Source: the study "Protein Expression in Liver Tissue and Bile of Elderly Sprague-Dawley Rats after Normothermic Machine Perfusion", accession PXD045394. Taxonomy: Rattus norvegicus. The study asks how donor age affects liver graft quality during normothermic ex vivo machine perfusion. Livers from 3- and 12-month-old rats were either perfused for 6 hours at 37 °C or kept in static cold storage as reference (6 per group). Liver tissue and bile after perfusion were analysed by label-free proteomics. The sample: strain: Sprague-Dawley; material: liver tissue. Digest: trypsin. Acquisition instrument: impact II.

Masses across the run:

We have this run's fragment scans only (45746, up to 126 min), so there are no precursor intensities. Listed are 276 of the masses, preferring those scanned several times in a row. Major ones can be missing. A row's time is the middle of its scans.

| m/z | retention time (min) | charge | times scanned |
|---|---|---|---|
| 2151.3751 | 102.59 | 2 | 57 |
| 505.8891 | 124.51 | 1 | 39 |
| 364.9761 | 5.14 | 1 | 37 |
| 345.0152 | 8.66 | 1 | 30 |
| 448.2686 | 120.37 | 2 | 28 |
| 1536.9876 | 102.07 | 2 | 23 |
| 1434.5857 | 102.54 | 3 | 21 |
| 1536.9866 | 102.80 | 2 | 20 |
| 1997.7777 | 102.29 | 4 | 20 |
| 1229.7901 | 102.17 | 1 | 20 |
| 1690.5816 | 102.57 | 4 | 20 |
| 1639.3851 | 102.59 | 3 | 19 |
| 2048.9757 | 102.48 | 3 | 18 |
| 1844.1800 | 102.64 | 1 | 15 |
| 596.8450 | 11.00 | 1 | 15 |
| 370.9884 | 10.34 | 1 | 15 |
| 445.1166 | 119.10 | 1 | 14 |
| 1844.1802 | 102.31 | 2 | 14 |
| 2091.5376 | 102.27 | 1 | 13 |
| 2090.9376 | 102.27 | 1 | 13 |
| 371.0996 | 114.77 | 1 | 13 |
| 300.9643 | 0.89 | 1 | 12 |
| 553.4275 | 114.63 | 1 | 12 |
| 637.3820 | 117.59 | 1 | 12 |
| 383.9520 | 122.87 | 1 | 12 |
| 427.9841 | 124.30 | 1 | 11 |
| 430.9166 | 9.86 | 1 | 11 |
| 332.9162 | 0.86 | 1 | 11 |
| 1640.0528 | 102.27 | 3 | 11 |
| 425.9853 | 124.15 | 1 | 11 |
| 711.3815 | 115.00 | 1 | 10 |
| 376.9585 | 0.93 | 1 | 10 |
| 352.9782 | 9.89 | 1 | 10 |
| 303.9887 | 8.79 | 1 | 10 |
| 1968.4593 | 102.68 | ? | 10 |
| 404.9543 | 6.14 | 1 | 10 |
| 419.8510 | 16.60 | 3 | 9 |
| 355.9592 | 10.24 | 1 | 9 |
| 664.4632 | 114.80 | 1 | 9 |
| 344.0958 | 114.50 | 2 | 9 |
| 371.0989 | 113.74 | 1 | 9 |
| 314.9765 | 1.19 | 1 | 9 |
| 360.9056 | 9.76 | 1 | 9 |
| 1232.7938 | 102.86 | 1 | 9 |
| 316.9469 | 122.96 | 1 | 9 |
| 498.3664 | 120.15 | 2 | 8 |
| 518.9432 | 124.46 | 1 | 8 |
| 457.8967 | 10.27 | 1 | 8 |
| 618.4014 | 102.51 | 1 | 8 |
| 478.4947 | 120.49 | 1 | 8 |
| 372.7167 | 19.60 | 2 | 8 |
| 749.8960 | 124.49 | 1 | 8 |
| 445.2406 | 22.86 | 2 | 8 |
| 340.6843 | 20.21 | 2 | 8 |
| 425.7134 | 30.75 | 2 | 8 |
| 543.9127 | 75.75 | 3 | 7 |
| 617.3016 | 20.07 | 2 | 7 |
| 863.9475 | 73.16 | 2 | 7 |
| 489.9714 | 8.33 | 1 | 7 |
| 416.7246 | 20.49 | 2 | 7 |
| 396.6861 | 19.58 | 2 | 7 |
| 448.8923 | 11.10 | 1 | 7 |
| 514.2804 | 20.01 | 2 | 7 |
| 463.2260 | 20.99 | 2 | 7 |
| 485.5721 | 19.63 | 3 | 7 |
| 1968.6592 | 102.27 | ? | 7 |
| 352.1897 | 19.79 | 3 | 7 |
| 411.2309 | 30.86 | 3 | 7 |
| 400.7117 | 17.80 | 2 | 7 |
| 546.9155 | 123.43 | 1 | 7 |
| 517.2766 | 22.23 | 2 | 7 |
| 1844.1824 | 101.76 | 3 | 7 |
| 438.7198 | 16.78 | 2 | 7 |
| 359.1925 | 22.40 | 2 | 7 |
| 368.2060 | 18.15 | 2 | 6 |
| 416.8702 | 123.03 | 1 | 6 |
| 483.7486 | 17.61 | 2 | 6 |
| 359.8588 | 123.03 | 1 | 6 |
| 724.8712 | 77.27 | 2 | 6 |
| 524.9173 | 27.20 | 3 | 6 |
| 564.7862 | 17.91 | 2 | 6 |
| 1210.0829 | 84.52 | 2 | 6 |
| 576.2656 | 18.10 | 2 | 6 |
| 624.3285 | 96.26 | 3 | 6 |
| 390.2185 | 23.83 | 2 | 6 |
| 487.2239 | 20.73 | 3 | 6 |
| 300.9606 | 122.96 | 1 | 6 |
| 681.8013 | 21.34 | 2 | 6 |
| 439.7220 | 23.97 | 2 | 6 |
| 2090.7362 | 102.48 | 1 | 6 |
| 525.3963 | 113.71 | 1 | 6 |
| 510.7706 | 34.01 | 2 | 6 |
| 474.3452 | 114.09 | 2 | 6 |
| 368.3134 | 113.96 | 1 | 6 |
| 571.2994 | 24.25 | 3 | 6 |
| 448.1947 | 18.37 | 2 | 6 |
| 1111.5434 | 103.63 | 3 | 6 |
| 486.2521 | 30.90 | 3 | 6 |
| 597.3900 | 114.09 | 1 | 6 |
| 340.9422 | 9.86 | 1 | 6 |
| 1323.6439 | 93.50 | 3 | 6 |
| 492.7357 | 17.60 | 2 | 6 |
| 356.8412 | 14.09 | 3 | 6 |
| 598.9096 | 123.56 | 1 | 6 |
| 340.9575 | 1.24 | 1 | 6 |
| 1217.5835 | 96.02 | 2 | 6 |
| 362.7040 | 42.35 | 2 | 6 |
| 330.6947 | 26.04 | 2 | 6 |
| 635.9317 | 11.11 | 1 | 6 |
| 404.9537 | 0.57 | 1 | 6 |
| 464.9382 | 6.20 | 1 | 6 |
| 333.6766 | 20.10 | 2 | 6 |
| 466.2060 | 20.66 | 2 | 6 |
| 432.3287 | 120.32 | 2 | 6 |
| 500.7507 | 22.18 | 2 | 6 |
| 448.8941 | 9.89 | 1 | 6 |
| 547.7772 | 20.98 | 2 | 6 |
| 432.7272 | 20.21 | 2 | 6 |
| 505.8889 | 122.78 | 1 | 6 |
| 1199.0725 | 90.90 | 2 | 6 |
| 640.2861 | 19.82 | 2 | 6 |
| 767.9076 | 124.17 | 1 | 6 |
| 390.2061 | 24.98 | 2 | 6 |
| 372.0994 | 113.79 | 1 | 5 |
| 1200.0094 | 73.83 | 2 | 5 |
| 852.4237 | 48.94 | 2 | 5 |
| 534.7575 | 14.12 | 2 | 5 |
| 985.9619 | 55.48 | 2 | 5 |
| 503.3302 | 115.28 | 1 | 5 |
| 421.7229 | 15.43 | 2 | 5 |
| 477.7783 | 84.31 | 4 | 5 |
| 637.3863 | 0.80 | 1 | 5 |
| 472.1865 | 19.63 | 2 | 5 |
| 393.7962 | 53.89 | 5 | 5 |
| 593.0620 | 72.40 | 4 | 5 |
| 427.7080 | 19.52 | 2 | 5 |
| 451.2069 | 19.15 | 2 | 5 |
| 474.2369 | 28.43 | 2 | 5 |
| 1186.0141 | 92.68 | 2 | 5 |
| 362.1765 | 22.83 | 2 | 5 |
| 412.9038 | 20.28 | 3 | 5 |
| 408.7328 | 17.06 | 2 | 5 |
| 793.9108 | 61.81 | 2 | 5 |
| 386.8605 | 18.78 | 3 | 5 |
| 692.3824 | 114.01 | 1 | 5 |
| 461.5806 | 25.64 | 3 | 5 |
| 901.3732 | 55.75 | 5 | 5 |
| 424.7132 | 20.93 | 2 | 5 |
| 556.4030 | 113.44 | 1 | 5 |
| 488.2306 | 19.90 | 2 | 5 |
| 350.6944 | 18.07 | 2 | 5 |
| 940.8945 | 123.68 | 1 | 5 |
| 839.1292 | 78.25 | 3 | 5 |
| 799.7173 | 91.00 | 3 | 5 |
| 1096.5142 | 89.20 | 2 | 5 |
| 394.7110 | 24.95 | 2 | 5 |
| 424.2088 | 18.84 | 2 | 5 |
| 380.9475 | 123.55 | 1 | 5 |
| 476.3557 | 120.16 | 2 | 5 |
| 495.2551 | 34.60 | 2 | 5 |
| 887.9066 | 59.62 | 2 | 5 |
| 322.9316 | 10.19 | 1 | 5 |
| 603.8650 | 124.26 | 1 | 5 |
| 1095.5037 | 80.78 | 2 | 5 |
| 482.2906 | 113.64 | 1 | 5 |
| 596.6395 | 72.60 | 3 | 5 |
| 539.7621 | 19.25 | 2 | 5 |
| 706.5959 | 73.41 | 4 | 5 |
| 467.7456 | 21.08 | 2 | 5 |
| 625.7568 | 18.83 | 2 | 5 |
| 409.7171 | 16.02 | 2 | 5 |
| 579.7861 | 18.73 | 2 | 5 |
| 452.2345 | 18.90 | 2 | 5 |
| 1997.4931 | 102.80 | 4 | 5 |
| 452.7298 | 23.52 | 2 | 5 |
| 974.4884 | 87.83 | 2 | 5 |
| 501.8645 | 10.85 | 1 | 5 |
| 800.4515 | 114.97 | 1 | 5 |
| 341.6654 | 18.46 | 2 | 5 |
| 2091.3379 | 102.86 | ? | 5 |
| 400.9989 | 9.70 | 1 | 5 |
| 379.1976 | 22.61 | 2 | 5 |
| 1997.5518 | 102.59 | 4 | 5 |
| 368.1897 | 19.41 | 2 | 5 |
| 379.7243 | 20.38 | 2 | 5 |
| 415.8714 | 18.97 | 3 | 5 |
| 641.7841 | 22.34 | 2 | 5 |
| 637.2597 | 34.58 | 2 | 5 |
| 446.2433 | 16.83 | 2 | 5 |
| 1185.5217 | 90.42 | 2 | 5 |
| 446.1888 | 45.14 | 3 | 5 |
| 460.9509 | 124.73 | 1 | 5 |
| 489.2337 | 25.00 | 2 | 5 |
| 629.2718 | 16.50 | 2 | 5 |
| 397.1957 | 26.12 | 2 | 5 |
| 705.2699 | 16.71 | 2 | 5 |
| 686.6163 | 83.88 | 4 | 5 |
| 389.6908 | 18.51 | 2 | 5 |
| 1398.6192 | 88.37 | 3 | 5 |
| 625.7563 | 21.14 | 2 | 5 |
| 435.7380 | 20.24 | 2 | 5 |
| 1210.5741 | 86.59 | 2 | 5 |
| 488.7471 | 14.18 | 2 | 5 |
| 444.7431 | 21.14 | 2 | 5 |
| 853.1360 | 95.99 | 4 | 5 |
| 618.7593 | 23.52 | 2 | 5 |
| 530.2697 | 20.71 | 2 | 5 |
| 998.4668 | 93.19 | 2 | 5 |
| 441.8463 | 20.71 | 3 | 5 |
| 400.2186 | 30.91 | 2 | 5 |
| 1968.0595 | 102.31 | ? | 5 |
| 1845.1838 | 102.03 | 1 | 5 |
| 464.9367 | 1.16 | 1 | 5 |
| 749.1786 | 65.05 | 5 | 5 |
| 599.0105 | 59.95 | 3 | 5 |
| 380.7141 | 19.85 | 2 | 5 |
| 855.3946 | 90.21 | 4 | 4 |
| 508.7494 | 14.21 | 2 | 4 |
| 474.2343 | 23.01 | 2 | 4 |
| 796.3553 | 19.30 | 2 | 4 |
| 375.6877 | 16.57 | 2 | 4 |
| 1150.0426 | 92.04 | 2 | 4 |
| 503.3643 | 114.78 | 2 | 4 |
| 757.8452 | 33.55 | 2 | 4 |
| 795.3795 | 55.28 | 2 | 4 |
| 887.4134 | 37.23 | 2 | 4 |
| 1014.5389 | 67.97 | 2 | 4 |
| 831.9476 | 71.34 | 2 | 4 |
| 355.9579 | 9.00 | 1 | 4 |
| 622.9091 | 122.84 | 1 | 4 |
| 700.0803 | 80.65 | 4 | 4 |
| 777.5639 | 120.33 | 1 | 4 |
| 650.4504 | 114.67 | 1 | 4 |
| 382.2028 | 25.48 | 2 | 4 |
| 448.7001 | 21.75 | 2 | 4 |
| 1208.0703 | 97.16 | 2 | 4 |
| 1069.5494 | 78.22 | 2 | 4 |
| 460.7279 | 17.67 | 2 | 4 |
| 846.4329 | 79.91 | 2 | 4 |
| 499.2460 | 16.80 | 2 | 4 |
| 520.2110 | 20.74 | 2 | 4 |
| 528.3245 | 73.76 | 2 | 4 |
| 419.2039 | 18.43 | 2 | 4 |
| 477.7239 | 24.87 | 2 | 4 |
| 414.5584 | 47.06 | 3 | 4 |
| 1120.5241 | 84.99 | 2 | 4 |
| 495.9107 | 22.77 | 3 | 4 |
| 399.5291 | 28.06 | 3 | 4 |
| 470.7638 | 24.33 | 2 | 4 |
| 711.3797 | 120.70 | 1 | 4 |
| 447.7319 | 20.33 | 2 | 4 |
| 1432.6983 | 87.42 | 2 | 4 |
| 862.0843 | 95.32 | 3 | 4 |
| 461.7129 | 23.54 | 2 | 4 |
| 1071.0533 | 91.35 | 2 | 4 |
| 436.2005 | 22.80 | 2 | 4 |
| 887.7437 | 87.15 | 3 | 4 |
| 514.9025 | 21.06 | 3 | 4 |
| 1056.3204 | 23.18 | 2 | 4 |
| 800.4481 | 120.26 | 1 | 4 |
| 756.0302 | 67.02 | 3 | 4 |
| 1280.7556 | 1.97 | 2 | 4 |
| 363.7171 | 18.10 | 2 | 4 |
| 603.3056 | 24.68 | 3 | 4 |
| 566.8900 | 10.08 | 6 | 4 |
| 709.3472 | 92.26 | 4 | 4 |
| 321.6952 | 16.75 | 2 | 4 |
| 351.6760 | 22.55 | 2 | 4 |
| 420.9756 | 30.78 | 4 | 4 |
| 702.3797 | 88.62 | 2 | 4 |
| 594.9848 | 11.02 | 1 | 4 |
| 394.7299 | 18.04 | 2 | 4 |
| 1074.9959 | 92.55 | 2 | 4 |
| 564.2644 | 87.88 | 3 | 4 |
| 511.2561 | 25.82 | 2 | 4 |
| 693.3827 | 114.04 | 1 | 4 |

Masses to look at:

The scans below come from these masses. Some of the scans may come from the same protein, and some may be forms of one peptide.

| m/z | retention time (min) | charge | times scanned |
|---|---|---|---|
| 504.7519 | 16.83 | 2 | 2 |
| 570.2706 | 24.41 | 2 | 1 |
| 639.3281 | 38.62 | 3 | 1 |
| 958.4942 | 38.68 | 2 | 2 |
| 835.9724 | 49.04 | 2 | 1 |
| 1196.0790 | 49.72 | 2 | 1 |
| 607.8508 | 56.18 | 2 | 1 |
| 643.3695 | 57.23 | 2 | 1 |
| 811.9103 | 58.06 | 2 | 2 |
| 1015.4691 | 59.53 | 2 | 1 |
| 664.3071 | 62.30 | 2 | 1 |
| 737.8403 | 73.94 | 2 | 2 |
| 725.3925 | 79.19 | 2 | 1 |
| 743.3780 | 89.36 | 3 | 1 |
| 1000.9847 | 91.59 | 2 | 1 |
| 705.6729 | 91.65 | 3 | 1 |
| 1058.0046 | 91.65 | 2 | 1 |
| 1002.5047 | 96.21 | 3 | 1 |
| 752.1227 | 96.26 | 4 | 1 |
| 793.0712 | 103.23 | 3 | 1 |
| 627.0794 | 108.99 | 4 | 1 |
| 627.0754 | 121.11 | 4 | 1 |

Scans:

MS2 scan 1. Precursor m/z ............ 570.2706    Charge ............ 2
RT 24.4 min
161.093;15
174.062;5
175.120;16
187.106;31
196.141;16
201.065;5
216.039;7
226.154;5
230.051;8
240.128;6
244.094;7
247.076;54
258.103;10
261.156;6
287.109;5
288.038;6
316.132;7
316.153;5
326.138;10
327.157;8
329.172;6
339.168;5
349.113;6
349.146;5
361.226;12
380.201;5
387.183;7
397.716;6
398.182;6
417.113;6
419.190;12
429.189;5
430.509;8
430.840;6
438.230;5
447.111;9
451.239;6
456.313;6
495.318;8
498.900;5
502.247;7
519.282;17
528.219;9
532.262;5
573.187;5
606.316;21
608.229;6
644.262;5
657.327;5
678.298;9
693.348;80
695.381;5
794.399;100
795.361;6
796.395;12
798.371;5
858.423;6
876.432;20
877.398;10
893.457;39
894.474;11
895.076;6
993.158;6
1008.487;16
Best match: MDVTSSSASVR
Estimated probability: 99%
Not ruled out: none
Source protein: Aldo-keto reductase family 7 member A3 (Akr7a3, P38918)
Fragment matches: y8 794.40, y7 693.35, b2 247.08, y9 893.46, internal SV 187.11, y6 606.32, y9-NH3 876.43, y5 519.28, y1 175.12, y10 1008.49, y3 361.23, y9-H2O++ 438.23

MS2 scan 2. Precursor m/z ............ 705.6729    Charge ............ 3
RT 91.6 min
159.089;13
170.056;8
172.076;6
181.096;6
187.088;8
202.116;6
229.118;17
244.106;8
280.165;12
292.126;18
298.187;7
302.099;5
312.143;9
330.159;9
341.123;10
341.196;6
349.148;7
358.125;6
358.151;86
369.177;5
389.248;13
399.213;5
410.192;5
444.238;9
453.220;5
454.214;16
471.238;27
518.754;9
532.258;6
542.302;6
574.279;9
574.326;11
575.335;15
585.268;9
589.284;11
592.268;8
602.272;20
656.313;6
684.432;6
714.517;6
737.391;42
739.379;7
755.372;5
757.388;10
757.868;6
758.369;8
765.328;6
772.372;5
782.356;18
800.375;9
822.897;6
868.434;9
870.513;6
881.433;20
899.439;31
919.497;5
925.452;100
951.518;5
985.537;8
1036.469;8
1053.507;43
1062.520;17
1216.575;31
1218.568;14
Best match: NGWIMPTVYQGMYNAITR
Estimated probability: 99%
Not ruled out: none
Source protein: Aldo-keto reductase family 7 member A3 (Akr7a3, P38918)
Fragment matches: y8 925.45, b3 358.15, y9 1053.51, y6 737.39, b8 899.44, y10 1216.58, b4 471.24, b5 602.27, b8-H2O 881.43, internal YQ 292.13, b7-H2O 782.36, b9 1062.52, b4-NH3 454.21, W immonium 159.09, y3 389.25, y5 574.33, y13++ 757.39, b3-NH3 341.12, y9-NH3++ 518.75, y7 868.43, a3 330.16, a5 574.28, b7 800.38, y9-NH3 1036.47, internal GW 244.11, internal YQG 349.15, y14++ 822.90, b4-H2O 453.22

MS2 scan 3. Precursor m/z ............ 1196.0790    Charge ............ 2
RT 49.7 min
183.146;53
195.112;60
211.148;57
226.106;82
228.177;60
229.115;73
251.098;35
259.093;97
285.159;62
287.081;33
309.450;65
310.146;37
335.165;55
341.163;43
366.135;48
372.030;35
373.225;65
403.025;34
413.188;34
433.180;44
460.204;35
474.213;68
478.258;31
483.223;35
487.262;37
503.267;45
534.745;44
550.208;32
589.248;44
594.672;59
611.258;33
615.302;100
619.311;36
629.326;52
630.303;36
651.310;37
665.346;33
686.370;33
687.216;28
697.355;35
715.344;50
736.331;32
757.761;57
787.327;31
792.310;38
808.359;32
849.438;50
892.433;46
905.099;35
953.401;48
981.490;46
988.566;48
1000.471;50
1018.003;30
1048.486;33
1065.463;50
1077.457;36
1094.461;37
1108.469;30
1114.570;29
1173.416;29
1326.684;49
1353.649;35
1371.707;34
Best match: EEVKEVYMGNVIQGGEGQAPTR
Estimated probability: 90%
Not ruled out: none
Source protein: Acetyl-CoA acetyltransferase, mitochondrial (Acat1, P17764)
Fragment matches: b5 615.30, b2 259.09, y3 373.23, y6 629.33, y10 1000.47, y13 1326.68, b9-NH3 1048.49

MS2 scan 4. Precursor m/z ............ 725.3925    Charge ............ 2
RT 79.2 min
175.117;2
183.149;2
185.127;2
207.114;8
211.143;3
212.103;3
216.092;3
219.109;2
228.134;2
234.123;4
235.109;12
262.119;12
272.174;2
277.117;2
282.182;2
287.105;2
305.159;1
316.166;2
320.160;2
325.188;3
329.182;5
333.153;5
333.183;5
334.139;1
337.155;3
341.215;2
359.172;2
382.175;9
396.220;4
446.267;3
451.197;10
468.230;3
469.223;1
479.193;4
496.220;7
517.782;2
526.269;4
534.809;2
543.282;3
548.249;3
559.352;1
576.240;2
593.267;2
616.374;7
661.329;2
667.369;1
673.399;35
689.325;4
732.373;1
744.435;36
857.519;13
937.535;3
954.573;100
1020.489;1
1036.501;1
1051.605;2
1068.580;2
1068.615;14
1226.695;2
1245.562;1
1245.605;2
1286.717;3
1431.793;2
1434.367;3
Best match: YAFNPLAGGLLTGR
Estimated probability: 99%
Not ruled out: none
Source protein: Aldo-keto reductase family 7 member A3 (Akr7a3, P38918)
Fragment matches: y10 954.57, y8 744.44, y7 673.40, y11 1068.62, y9 857.52, b2 235.11, internal FN 262.12, b3 382.18, a2 207.11, y6 616.37, b4 496.22, internal AFN 333.15, y3 333.18, b6-NH3 689.33, internal FN-CO 234.12, internal NPLA 396.22, b4-NH3 479.19, y10-NH3 937.54, internal PL 211.14, y4 446.27, y13 1286.72, internal NPL 325.19, internal NP 212.10, y11++ 534.81, y3-NH3 316.17, internal FNP 359.17, y1 175.12, y11-NH3 1051.61, b5-NH3 576.24, internal PL-CO 183.15, internal GGLL 341.22, b5 593.27, internal LA 185.13, internal GGL 228.13, internal PLA 282.18, y5 559.35

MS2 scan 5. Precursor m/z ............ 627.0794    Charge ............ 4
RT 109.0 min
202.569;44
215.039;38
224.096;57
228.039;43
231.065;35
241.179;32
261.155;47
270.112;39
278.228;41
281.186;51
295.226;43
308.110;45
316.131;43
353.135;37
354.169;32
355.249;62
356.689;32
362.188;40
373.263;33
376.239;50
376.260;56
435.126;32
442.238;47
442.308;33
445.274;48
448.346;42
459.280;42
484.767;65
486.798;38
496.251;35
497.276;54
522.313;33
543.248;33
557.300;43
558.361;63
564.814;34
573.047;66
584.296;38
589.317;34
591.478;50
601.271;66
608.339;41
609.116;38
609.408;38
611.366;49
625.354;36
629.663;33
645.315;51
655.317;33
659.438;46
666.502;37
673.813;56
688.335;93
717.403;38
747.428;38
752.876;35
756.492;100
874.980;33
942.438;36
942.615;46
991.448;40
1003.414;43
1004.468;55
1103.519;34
Best match: KEDIAMWEVNEAFSVVVLANIK
Estimated probability: 90%
Not ruled out: none
Source protein: Acetyl-CoA acetyltransferase, mitochondrial (Acat1, P17764)
Fragment matches: y7 756.49, b6 688.34, y5 558.36, y4 445.27, y9 942.62, b5 557.30, b9-NH3++ 543.25

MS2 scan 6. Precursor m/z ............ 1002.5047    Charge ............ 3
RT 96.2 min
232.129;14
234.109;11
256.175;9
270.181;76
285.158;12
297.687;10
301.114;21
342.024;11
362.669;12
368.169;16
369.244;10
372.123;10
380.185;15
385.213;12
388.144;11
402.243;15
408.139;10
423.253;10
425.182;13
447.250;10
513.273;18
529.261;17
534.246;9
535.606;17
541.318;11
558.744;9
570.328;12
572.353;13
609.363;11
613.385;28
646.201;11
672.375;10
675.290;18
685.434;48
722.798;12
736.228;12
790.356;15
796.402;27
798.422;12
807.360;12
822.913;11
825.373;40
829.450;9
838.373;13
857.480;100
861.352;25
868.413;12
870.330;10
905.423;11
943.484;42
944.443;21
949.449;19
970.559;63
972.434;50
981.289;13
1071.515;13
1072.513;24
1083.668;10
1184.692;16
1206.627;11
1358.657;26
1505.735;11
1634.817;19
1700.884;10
Best match: GHTEIDTAFVYANGQSETILGDLGLGLGR isolated at M+1
Estimated probability: 55%
Not ruled out: GHTEIDTAFVYAN(+0.98)GQSETILGDLGLGLGR (35%)
A deamidated peptide is hard to tell from a heavier isotope of the unmodified one.
Source protein: Aldo-keto reductase family 7 member A3 (Akr7a3, P38918)
Fragment matches for the first candidate: y9 857.48, y10 970.56, b9 972.43, y7 685.43, b8 825.37, b10 M+1 1072.51, a9 944.44, y12 1184.69, y4 402.24, b4 425.18, y6 572.35, b10 1071.52, y4-NH3 385.21, b8-H2O 807.36, y11 1083.67

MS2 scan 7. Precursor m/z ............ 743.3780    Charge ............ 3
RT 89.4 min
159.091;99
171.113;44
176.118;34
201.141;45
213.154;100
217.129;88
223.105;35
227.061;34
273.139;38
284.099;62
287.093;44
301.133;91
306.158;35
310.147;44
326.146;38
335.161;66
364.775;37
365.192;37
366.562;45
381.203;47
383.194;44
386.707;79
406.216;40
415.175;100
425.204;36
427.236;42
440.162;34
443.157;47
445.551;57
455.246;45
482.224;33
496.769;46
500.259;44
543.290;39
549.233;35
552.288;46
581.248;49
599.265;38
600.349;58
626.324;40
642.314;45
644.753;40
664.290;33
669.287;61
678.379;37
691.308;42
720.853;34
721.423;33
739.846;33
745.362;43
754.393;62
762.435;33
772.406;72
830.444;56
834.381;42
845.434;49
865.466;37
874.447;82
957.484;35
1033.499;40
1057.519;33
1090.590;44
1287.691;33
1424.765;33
Best match: WNWFLGHLGMITPTEQGLK
Estimated probability: 60%
Not ruled out: none
Source protein: Cytochrome P450 4F4 (Cyp4f4, P51869), if the peptide is right
Fragment matches: W immonium 159.09, b2 301.13, y7++ 386.71, y7 772.41, y7-H2O 754.39, b2-NH3 284.10, a2 273.14, y13 1424.77, y12 1287.69

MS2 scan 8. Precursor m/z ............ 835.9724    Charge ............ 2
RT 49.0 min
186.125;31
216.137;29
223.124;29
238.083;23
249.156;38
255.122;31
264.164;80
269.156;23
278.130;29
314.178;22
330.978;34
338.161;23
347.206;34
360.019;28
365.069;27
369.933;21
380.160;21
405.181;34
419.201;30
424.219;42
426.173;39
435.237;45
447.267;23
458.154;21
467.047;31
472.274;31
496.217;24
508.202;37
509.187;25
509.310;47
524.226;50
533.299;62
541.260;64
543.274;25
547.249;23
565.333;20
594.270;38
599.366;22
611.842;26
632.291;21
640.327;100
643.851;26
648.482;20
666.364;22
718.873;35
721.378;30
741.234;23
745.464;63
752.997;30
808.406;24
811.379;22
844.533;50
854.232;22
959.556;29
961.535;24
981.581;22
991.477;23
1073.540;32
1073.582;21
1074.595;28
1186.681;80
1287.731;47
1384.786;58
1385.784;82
Best match: ASKPTLNDVVIVSATR
Estimated probability: 99%
Not ruled out: none
Source protein: Acetyl-CoA acetyltransferase, mitochondrial (Acat1, P17764)
Fragment matches: y13 M+1 1385.78, y11 1186.68, internal PTLND 541.26, y7 745.46, y5 533.30, y13 1384.79, y8 844.53, y12 1287.73, y3 347.21, y9 959.56, b3-H2O 269.16, y10 1073.58

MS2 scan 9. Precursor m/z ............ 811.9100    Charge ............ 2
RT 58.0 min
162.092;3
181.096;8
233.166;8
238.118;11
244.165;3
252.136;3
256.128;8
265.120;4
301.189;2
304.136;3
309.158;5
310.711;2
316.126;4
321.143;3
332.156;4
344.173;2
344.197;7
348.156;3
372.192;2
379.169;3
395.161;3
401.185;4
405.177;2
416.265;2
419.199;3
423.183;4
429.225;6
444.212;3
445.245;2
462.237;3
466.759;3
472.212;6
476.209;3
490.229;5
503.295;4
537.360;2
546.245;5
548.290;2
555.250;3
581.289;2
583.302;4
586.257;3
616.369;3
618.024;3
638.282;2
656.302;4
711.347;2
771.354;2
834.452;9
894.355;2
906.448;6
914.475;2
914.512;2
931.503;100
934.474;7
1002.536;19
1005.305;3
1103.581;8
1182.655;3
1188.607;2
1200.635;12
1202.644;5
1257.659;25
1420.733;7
Best match: TTYGPTAPSMISAAVR
Estimated probability: 99%
Not ruled out: none
Source protein: Aldo-keto reductase family 7 member A3 (Akr7a3, P38918)
Fragment matches: y9 931.50, y13 1257.66, y10 1002.54, y12 1200.64, internal GPT-H2O 238.12, y8 834.45, internal GPT 256.13, y11 1103.58, y14 1420.73, b4 423.18, y5 503.30, y6 616.37, b3-H2O 348.16, b4-H2O 405.18, y4 416.27, b8-H2O 771.35, y9-NH3 914.48

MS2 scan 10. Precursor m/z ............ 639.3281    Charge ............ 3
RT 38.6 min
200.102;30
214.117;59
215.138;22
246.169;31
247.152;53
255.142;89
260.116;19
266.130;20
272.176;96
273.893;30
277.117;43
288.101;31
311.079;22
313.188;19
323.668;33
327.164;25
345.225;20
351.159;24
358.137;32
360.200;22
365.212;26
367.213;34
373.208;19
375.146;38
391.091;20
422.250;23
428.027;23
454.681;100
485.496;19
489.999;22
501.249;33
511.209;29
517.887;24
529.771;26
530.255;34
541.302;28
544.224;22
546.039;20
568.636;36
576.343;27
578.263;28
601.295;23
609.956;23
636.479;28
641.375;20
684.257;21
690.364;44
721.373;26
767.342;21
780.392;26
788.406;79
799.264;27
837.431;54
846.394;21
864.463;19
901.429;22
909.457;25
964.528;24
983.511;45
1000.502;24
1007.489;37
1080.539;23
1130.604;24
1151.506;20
Best match: VNVHGGAVSLGHPIGMSGAR
Estimated probability: 60%
Not ruled out: none
Source protein: Acetyl-CoA acetyltransferase, mitochondrial (Acat1, P17764), if the peptide is right
Fragment matches: y8 788.41, b2 214.12, y6 578.26, b3 313.19

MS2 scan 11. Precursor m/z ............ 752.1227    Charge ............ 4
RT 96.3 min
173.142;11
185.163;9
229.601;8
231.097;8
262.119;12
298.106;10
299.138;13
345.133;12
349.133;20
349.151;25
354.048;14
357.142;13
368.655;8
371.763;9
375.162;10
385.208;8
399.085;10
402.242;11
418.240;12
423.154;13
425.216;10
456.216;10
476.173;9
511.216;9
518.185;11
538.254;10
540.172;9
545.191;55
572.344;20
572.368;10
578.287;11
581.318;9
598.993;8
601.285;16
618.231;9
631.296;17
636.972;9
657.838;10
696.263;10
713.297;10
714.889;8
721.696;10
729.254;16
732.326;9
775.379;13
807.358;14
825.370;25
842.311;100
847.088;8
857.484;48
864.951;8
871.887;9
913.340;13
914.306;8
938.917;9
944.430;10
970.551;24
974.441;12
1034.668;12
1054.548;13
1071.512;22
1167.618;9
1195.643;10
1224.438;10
Best match: GHTEIDTAFVYAN(+0.98)GQSETILGDLGLGLGR
Estimated probability: 85%
Not ruled out: none
Source protein: Aldo-keto reductase family 7 member A3 (Akr7a3, P38918)
Fragment matches: y9 857.48, b8 825.37, y10 970.55, b10 1071.51, y6 572.34, b8-H2O 807.36, y4 402.24, b5 538.25, y4-NH3 385.21

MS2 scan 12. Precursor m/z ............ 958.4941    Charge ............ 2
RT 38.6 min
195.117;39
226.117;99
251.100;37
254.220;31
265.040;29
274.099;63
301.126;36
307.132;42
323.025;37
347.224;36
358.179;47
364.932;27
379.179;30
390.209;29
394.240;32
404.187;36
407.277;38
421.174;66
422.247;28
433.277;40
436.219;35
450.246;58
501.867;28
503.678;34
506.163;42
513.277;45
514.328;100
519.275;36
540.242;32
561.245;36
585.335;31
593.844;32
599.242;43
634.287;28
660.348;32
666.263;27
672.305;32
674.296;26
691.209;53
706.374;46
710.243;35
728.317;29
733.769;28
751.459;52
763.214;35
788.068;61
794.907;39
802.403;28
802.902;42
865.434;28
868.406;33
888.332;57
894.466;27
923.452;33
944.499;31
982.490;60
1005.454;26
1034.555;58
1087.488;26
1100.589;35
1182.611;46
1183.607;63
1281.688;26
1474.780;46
Best match: VNVHGGAVSLGHPIGMSGAR
Estimated probability: 90%
Not ruled out: none
Source protein: Acetyl-CoA acetyltransferase, mitochondrial (Acat1, P17764)
Fragment matches: y12 M+1 1183.61, y10 982.49, b4 450.25, y12 1182.61, y17++ M+1 802.90, y6-NH3 561.25, y4 390.21, y17++ 802.40, y13 1281.69

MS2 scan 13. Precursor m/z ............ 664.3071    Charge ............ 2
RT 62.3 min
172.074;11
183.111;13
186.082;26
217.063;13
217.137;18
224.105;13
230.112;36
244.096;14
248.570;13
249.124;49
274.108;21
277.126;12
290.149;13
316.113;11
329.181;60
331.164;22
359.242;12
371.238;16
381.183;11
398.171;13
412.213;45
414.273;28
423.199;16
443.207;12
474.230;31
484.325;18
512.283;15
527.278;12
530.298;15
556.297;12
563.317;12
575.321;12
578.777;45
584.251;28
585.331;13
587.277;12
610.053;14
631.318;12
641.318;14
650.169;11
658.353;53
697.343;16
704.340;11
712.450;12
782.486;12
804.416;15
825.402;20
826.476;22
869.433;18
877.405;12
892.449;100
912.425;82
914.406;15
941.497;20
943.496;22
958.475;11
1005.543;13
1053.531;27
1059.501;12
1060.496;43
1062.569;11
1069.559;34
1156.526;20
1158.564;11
Best match: GNPFSQLYMDR
Estimated probability: 99%
Not ruled out: none
Source protein: Aldo-keto reductase family 7 member A3 (Akr7a3, P38918)
Fragment matches: y7 912.43, y9++ 578.78, y4 584.25, y6 825.40, y9 1156.53, y5 697.34, y2 290.15, y8 1059.50, b2 172.07

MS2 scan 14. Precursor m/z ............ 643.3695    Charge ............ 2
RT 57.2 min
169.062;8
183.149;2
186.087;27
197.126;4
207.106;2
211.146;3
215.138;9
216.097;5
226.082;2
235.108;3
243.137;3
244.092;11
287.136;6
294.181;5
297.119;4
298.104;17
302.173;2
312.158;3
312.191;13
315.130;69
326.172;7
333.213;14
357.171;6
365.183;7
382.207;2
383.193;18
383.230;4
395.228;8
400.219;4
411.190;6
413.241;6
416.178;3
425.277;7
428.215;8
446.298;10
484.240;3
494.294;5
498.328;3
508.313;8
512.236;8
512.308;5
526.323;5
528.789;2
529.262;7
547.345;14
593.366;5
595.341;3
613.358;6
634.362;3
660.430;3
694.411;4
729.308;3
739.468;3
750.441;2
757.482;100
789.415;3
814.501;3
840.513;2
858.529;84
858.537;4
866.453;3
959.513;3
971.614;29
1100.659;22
Best match: ANEITPITISVK
Estimated probability: 99%
Not ruled out: none
Source protein: Acetyl-CoA acetyltransferase, mitochondrial (Acat1, P17764)
Fragment matches: y7 757.48, y8 858.53, b3 315.13, y9 971.61, b2 186.09, y10 1100.66, b3-NH3 298.10, y5 547.35, y3 333.21, internal ITP 312.19, internal NE 244.09, y4 446.30, internal IT 215.14, b2-NH3 169.06, b4 428.22, b5-NH3 512.24, b5 529.26, internal ITPI 425.28, a3 287.14, internal TPIT 413.24, b4-NH3 411.19, internal PITIS 512.31, internal ITP-H2O 294.18, internal NE-CO 216.10, a4 400.22, b3-H2O 297.12, y6 660.43, internal PI 211.15, y7-H2O 739.47, precursor-H2O++ 634.36, internal PI-CO 183.15, internal TIS 302.17, internal NE-H2O 226.08, y8-H2O 840.51

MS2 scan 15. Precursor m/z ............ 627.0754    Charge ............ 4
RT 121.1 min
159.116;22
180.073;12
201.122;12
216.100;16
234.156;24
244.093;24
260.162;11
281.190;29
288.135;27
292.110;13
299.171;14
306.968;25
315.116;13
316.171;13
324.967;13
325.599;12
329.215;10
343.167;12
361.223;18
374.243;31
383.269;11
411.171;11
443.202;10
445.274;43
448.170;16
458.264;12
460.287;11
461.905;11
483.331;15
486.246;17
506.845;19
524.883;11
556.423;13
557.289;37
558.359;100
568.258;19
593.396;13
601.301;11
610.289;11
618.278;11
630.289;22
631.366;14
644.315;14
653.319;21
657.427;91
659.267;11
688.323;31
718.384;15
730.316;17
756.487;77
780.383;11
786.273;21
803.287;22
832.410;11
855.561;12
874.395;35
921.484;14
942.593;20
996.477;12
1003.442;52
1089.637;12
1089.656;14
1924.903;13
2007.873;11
Same precursor as scan 5, but 12 min later. Shared peaks include that scan's b5, b6, y4, y5, y7 and y9.
Best match: KEDIAMWEVNEAFSVVVLANIK
Estimated probability: 99%
Not ruled out: none
Source protein: Acetyl-CoA acetyltransferase, mitochondrial (Acat1, P17764)
Fragment matches: y5 558.36, y6 657.43, y7 756.49, b8 1003.44, y4 445.27, b5 557.29, b7 874.40, b6 688.32, y3 374.24, y9 942.59, b4 486.25, internal LAN 299.17, y10 1089.66, y8 855.56, y6++ 329.22

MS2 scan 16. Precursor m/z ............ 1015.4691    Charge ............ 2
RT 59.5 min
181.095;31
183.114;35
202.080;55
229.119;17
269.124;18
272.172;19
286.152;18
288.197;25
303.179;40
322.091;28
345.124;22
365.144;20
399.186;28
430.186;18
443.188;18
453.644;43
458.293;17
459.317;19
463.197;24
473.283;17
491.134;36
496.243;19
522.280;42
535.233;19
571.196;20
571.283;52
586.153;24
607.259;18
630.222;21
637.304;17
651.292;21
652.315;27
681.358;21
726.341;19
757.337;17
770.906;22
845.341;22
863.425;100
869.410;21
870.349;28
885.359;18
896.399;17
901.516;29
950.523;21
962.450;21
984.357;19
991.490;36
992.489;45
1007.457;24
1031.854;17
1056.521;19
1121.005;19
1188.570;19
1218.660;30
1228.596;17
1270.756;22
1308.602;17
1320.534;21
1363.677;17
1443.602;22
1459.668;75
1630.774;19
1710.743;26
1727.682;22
Best match: REGIDPAPYYWYTDQR
Estimated probability: 60%
Not ruled out: none
Source protein: Asparagine--tRNA ligase, cytoplasmic (Nars1, F1LPV0), if the peptide is right
Fragment matches: y11 1459.67, b5 571.28, y2 303.18, b14-NH3 1710.74, b2-NH3 269.12, b2 286.15

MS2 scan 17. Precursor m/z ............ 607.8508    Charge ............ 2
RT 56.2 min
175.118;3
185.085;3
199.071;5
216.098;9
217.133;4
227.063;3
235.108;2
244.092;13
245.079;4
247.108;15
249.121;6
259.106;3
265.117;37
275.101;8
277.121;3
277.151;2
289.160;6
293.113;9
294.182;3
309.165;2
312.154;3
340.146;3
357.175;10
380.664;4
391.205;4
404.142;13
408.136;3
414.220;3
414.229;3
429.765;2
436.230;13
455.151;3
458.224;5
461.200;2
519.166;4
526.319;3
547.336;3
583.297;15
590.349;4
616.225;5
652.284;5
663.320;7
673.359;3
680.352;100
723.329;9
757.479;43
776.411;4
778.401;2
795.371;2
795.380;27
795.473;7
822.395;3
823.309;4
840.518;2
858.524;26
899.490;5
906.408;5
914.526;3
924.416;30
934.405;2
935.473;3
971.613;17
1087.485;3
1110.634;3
Against scan 14, this peptide measures about 71.04 Da lighter. Shared peaks include that scan's y5, y7, y8 and y9. Shifted by that mass: scan 14's b3 to 244.09 (b2 here), b4 to 357.18 (b3 here), b5 to 458.22 (b4 here).
Best match: NEITPITISVK
Estimated probability: 70%
Not ruled out: none
Source protein: Acetyl-CoA acetyltransferase, mitochondrial (Acat1, P17764), if the peptide is right
Fragment matches: y7 757.48, y8 858.52, y9 971.61, b2 244.09, b3 357.18, a2 216.10, b4 458.22, y5 547.34, b3-NH3 340.15, b2-NH3 227.06, y8-H2O 840.52, y8++ 429.77

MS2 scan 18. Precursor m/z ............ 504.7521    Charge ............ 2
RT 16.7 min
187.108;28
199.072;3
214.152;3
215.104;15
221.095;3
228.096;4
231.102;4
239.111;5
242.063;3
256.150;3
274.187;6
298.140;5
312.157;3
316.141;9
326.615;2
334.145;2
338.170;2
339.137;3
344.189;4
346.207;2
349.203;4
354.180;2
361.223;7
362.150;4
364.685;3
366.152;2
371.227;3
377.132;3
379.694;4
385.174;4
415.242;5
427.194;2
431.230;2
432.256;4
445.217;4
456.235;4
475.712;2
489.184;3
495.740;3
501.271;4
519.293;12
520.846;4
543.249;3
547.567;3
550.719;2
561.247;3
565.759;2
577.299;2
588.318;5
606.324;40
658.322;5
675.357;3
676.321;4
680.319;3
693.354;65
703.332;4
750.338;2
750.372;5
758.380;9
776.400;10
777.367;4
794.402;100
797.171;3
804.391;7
Relative to scan 1, the neutral mass is about 131.04 Da lighter. Recurring here: that scan's y3, y5, y6, y7 and y8.
Best match: DVTSSSASVR
Estimated probability: 99%
Not ruled out: none
Source protein: Aldo-keto reductase family 7 member A3 (Akr7a3, P38918)
Fragment matches: y8 794.40, y7 693.35, y6 606.32, a2 187.11, b2 215.10, y5 519.29, y8-H2O 776.40, y3 361.22, y2 274.19, y6-H2O 588.32, b3-H2O 298.14, y4 432.26, y7-NH3 676.32, y8-NH3 777.37, y5-H2O 501.27, b4-H2O 385.17, y3-NH3 344.19, precursor-H2O++ 495.74, y7-H2O++ 338.17

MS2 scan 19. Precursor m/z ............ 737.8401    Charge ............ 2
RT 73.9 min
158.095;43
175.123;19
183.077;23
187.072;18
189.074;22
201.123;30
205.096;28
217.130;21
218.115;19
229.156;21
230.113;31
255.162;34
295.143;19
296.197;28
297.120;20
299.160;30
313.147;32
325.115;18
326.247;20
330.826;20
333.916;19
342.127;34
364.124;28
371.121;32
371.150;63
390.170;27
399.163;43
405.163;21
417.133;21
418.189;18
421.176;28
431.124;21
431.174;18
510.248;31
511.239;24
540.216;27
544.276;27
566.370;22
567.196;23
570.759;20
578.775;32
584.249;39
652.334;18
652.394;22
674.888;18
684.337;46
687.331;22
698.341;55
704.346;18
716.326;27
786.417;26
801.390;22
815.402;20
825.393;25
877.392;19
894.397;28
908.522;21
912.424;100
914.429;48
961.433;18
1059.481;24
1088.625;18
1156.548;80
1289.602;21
Relative to scan 13, the neutral mass is about 147.07 Da heavier. Shared peaks include that scan's y4, y6, y7, y8, y9 and y9++.
Best match: FGNPFSQLYMDR
Estimated probability: 99%
Not ruled out: none
Source protein: Aldo-keto reductase family 7 member A3 (Akr7a3, P38918)
Fragment matches: y7 912.42, y9 1156.55, b4-NH3 399.16, y1-NH3 158.10, y4 584.25, y9++ 578.78, b2 205.10, y7-H2O 894.40, y6 825.39, y8 1059.48

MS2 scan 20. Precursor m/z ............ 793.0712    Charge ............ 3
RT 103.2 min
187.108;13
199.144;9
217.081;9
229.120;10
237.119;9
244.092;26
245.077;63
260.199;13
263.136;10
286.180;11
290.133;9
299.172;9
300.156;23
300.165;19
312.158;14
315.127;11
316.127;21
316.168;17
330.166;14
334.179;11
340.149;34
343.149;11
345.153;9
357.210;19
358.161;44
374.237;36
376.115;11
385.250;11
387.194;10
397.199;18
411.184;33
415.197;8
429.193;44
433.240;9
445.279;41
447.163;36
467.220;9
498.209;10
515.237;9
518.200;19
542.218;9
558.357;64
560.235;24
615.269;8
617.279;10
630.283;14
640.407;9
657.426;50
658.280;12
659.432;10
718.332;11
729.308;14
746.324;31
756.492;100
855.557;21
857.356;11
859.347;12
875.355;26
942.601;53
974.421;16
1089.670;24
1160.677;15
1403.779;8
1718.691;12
Compared with scan 15, the neutral mass is about 128.08 Da lighter. Recurring here: scan 15's y3, y4, y5, y6, y7, y8, y9 and y10. Moved by the same mass: that scan's b4 to 358.16 (b3 here), b6 to 560.24 (b5 here), b7 to 746.32 (b6 here), b8 to 875.36 (b7 here).
Best match: EDIAMWEVNEAFSVVVLANIK
Estimated probability: 99%
Not ruled out: none
Source protein: Acetyl-CoA acetyltransferase, mitochondrial (Acat1, P17764)
Fragment matches: y7 756.49, y5 558.36, b2 245.08, y9 942.60, y6 657.43, b4 429.19, b3 358.16, y4 445.28, y3 374.24, b3-H2O 340.15, b4-H2O 411.18, b6 746.32, b7 875.36, internal NE 244.09, y10 1089.67, b5 560.24, internal DIA 300.16, y8 855.56, internal WE 316.13, y3-NH3 357.21, internal IAM 316.17, b8 974.42, y11 1160.68, a3 330.17, y2 260.20, internal SV 187.11, internal NEA 315.13, b7-H2O 857.36, b5-H2O 542.22, internal VV 199.14, a2 217.08, y6-NH3 640.41, internal LAN 299.17, internal FSVV 433.24, internal WEV 415.20, y13 1403.78

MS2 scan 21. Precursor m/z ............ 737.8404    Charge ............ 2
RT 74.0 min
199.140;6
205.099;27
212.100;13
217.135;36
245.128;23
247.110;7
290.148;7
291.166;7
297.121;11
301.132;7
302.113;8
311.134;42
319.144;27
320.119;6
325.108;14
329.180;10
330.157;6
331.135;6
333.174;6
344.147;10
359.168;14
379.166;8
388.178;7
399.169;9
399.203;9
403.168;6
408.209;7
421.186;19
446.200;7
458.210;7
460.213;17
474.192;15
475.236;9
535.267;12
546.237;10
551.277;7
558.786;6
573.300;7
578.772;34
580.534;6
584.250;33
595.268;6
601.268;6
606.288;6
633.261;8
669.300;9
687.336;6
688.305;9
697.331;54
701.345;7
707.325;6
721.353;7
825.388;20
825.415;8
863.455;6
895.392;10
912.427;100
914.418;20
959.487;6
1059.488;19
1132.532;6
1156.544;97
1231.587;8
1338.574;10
The same precursor as scan 19 and at about the same time. Recurring here: that scan's b2, y4, y6, y7, y8, y9 and y9++.
Best match: FGNPFSQLYMDR
Estimated probability: 99%
Not ruled out: none
Source protein: Aldo-keto reductase family 7 member A3 (Akr7a3, P38918)
Fragment matches: y7 912.43, y9 1156.54, y5 697.33, internal PF-CO 217.14, y9++ 578.77, y4 584.25, b2 205.10, b3 319.14, internal PF 245.13, y6 825.39, y8 1059.49, y3 421.19, internal NPF 359.17, b5-NH3 546.24, internal SQL 329.18, y7-NH3 895.39, b4-NH3 399.17, b6-NH3 633.26, b3-NH3 302.11, y2 290.15, b3-H2O 301.13, internal NPFS 446.20, internal PFSQL 573.30, y3-H2O 403.17

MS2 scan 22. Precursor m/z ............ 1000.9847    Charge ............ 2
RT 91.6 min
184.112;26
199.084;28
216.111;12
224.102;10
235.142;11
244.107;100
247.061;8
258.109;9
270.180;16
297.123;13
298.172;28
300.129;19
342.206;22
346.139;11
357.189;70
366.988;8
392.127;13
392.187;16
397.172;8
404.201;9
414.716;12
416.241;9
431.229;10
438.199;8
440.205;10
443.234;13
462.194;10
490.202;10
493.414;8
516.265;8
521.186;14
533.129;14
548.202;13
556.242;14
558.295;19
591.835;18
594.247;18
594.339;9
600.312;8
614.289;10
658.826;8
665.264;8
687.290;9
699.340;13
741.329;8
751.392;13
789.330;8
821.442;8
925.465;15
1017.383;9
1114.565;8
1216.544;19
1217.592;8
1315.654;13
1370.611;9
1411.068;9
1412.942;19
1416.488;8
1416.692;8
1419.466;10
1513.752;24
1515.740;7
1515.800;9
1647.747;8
Compared with scan 2, this peptide measures about 114.04 Da lighter. The peaks in common include that scan's y8. Shifted by that mass: that scan's b3 to 244.11 (b2 here), b4 to 357.19 (b3 here).
Best match: GWIMPTVYQGMYNAITR
Estimated probability: 80%
Not ruled out: none
Source protein: Aldo-keto reductase family 7 member A3 (Akr7a3, P38918), if the peptide is right
Fragment matches: b2 244.11, b3 357.19, y13 1513.75, y8 925.47, y11 1315.65, internal IMPT 443.23, a2 216.11, y12 1416.69

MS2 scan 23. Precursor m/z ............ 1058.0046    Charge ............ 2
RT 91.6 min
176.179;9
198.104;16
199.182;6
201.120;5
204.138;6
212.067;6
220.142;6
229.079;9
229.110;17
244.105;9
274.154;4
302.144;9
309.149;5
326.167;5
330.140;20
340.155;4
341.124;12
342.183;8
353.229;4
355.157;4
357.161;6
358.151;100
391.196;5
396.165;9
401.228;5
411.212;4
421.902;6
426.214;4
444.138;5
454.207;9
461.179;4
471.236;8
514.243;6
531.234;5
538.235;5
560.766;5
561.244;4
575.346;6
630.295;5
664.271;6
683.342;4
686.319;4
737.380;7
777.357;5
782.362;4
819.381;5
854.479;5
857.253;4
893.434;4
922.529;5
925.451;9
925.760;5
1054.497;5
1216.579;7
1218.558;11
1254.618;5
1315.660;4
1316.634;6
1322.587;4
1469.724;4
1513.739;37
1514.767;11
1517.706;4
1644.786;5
The same neutral mass as scan 2, at another charge and at about the same time. Shared peaks include that scan's b3, b4, y6, y8 and y10.
Best match: NGWIMPTVYQGMYNAITR
Estimated probability: 90%
Not ruled out: none
Source protein: Aldo-keto reductase family 7 member A3 (Akr7a3, P38918)
Fragment matches: b3 358.15, y13 1513.74, b3-NH3 341.12, b4-NH3 454.21, y8 925.45, b4 471.24, internal IMP 342.18, y6 737.38, y10 1216.58, internal VYQ 391.20, y14 1644.79, b7-H2O 782.36, y11 1315.66

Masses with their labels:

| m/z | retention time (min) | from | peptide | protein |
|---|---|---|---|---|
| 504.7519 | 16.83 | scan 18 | DVTSSSASVR | Akr7a3 |
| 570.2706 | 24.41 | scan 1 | MDVTSSSASVR | Akr7a3 |
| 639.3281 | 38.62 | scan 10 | VNVHGGAVSLGHPIGMSGAR (uncertain) | Acat1, if the peptide is right |
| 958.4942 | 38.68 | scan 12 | VNVHGGAVSLGHPIGMSGAR | Acat1 |
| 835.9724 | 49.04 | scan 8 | ASKPTLNDVVIVSATR | Acat1 |
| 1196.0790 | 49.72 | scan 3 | EEVKEVYMGNVIQGGEGQAPTR | Acat1 |
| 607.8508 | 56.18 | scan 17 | NEITPITISVK (uncertain) | Acat1, if the peptide is right |
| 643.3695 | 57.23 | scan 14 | ANEITPITISVK | Acat1 |
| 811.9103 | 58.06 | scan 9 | TTYGPTAPSMISAAVR | Akr7a3 |
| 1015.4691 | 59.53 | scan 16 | REGIDPAPYYWYTDQR (uncertain) | Nars1, if the peptide is right |
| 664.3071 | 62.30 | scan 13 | GNPFSQLYMDR | Akr7a3 |
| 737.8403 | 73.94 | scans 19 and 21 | FGNPFSQLYMDR | Akr7a3 |
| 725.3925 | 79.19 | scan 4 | YAFNPLAGGLLTGR | Akr7a3 |
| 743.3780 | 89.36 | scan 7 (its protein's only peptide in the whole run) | WNWFLGHLGMITPTEQGLK (uncertain) | Cyp4f4, if the peptide is right (rests on one peptide) |
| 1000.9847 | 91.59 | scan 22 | GWIMPTVYQGMYNAITR (uncertain) | Akr7a3, if the peptide is right |
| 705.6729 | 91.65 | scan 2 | NGWIMPTVYQGMYNAITR | Akr7a3 |
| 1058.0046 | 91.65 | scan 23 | NGWIMPTVYQGMYNAITR | Akr7a3 |
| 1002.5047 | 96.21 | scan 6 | GHTEIDTAFVYANGQSETILGDLGLGLGR isolated at M+1 (uncertain) | Akr7a3 |
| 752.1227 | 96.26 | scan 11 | GHTEIDTAFVYAN(+0.98)GQSETILGDLGLGLGR | Akr7a3 |
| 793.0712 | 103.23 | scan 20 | EDIAMWEVNEAFSVVVLANIK | Acat1 |
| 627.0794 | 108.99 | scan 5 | KEDIAMWEVNEAFSVVVLANIK | Acat1 |
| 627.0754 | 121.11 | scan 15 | KEDIAMWEVNEAFSVVVLANIK | Acat1 |

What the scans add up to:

- Scans 1, 2, 4, 6, 9, 11, 13, 18, 19, 21 and 23: 8 peptides of Aldo-keto reductase family 7 member A3 (Akr7a3, P38918). These scans cover residues 19-29, 35-63, 156-173, 191-204, 220-231 and 250-265 of its 327 residues. Scan 22 may belong here too.
- Scans 3, 5, 8, 12, 14, 15 and 20: 6 peptides of Acetyl-CoA acetyltransferase, mitochondrial (Acat1, P17764). These scans cover residues 31-46, 81-102, 229-240, 341-362 and 371-390 of its 424 residues. Scans 10 and 17 may belong here too.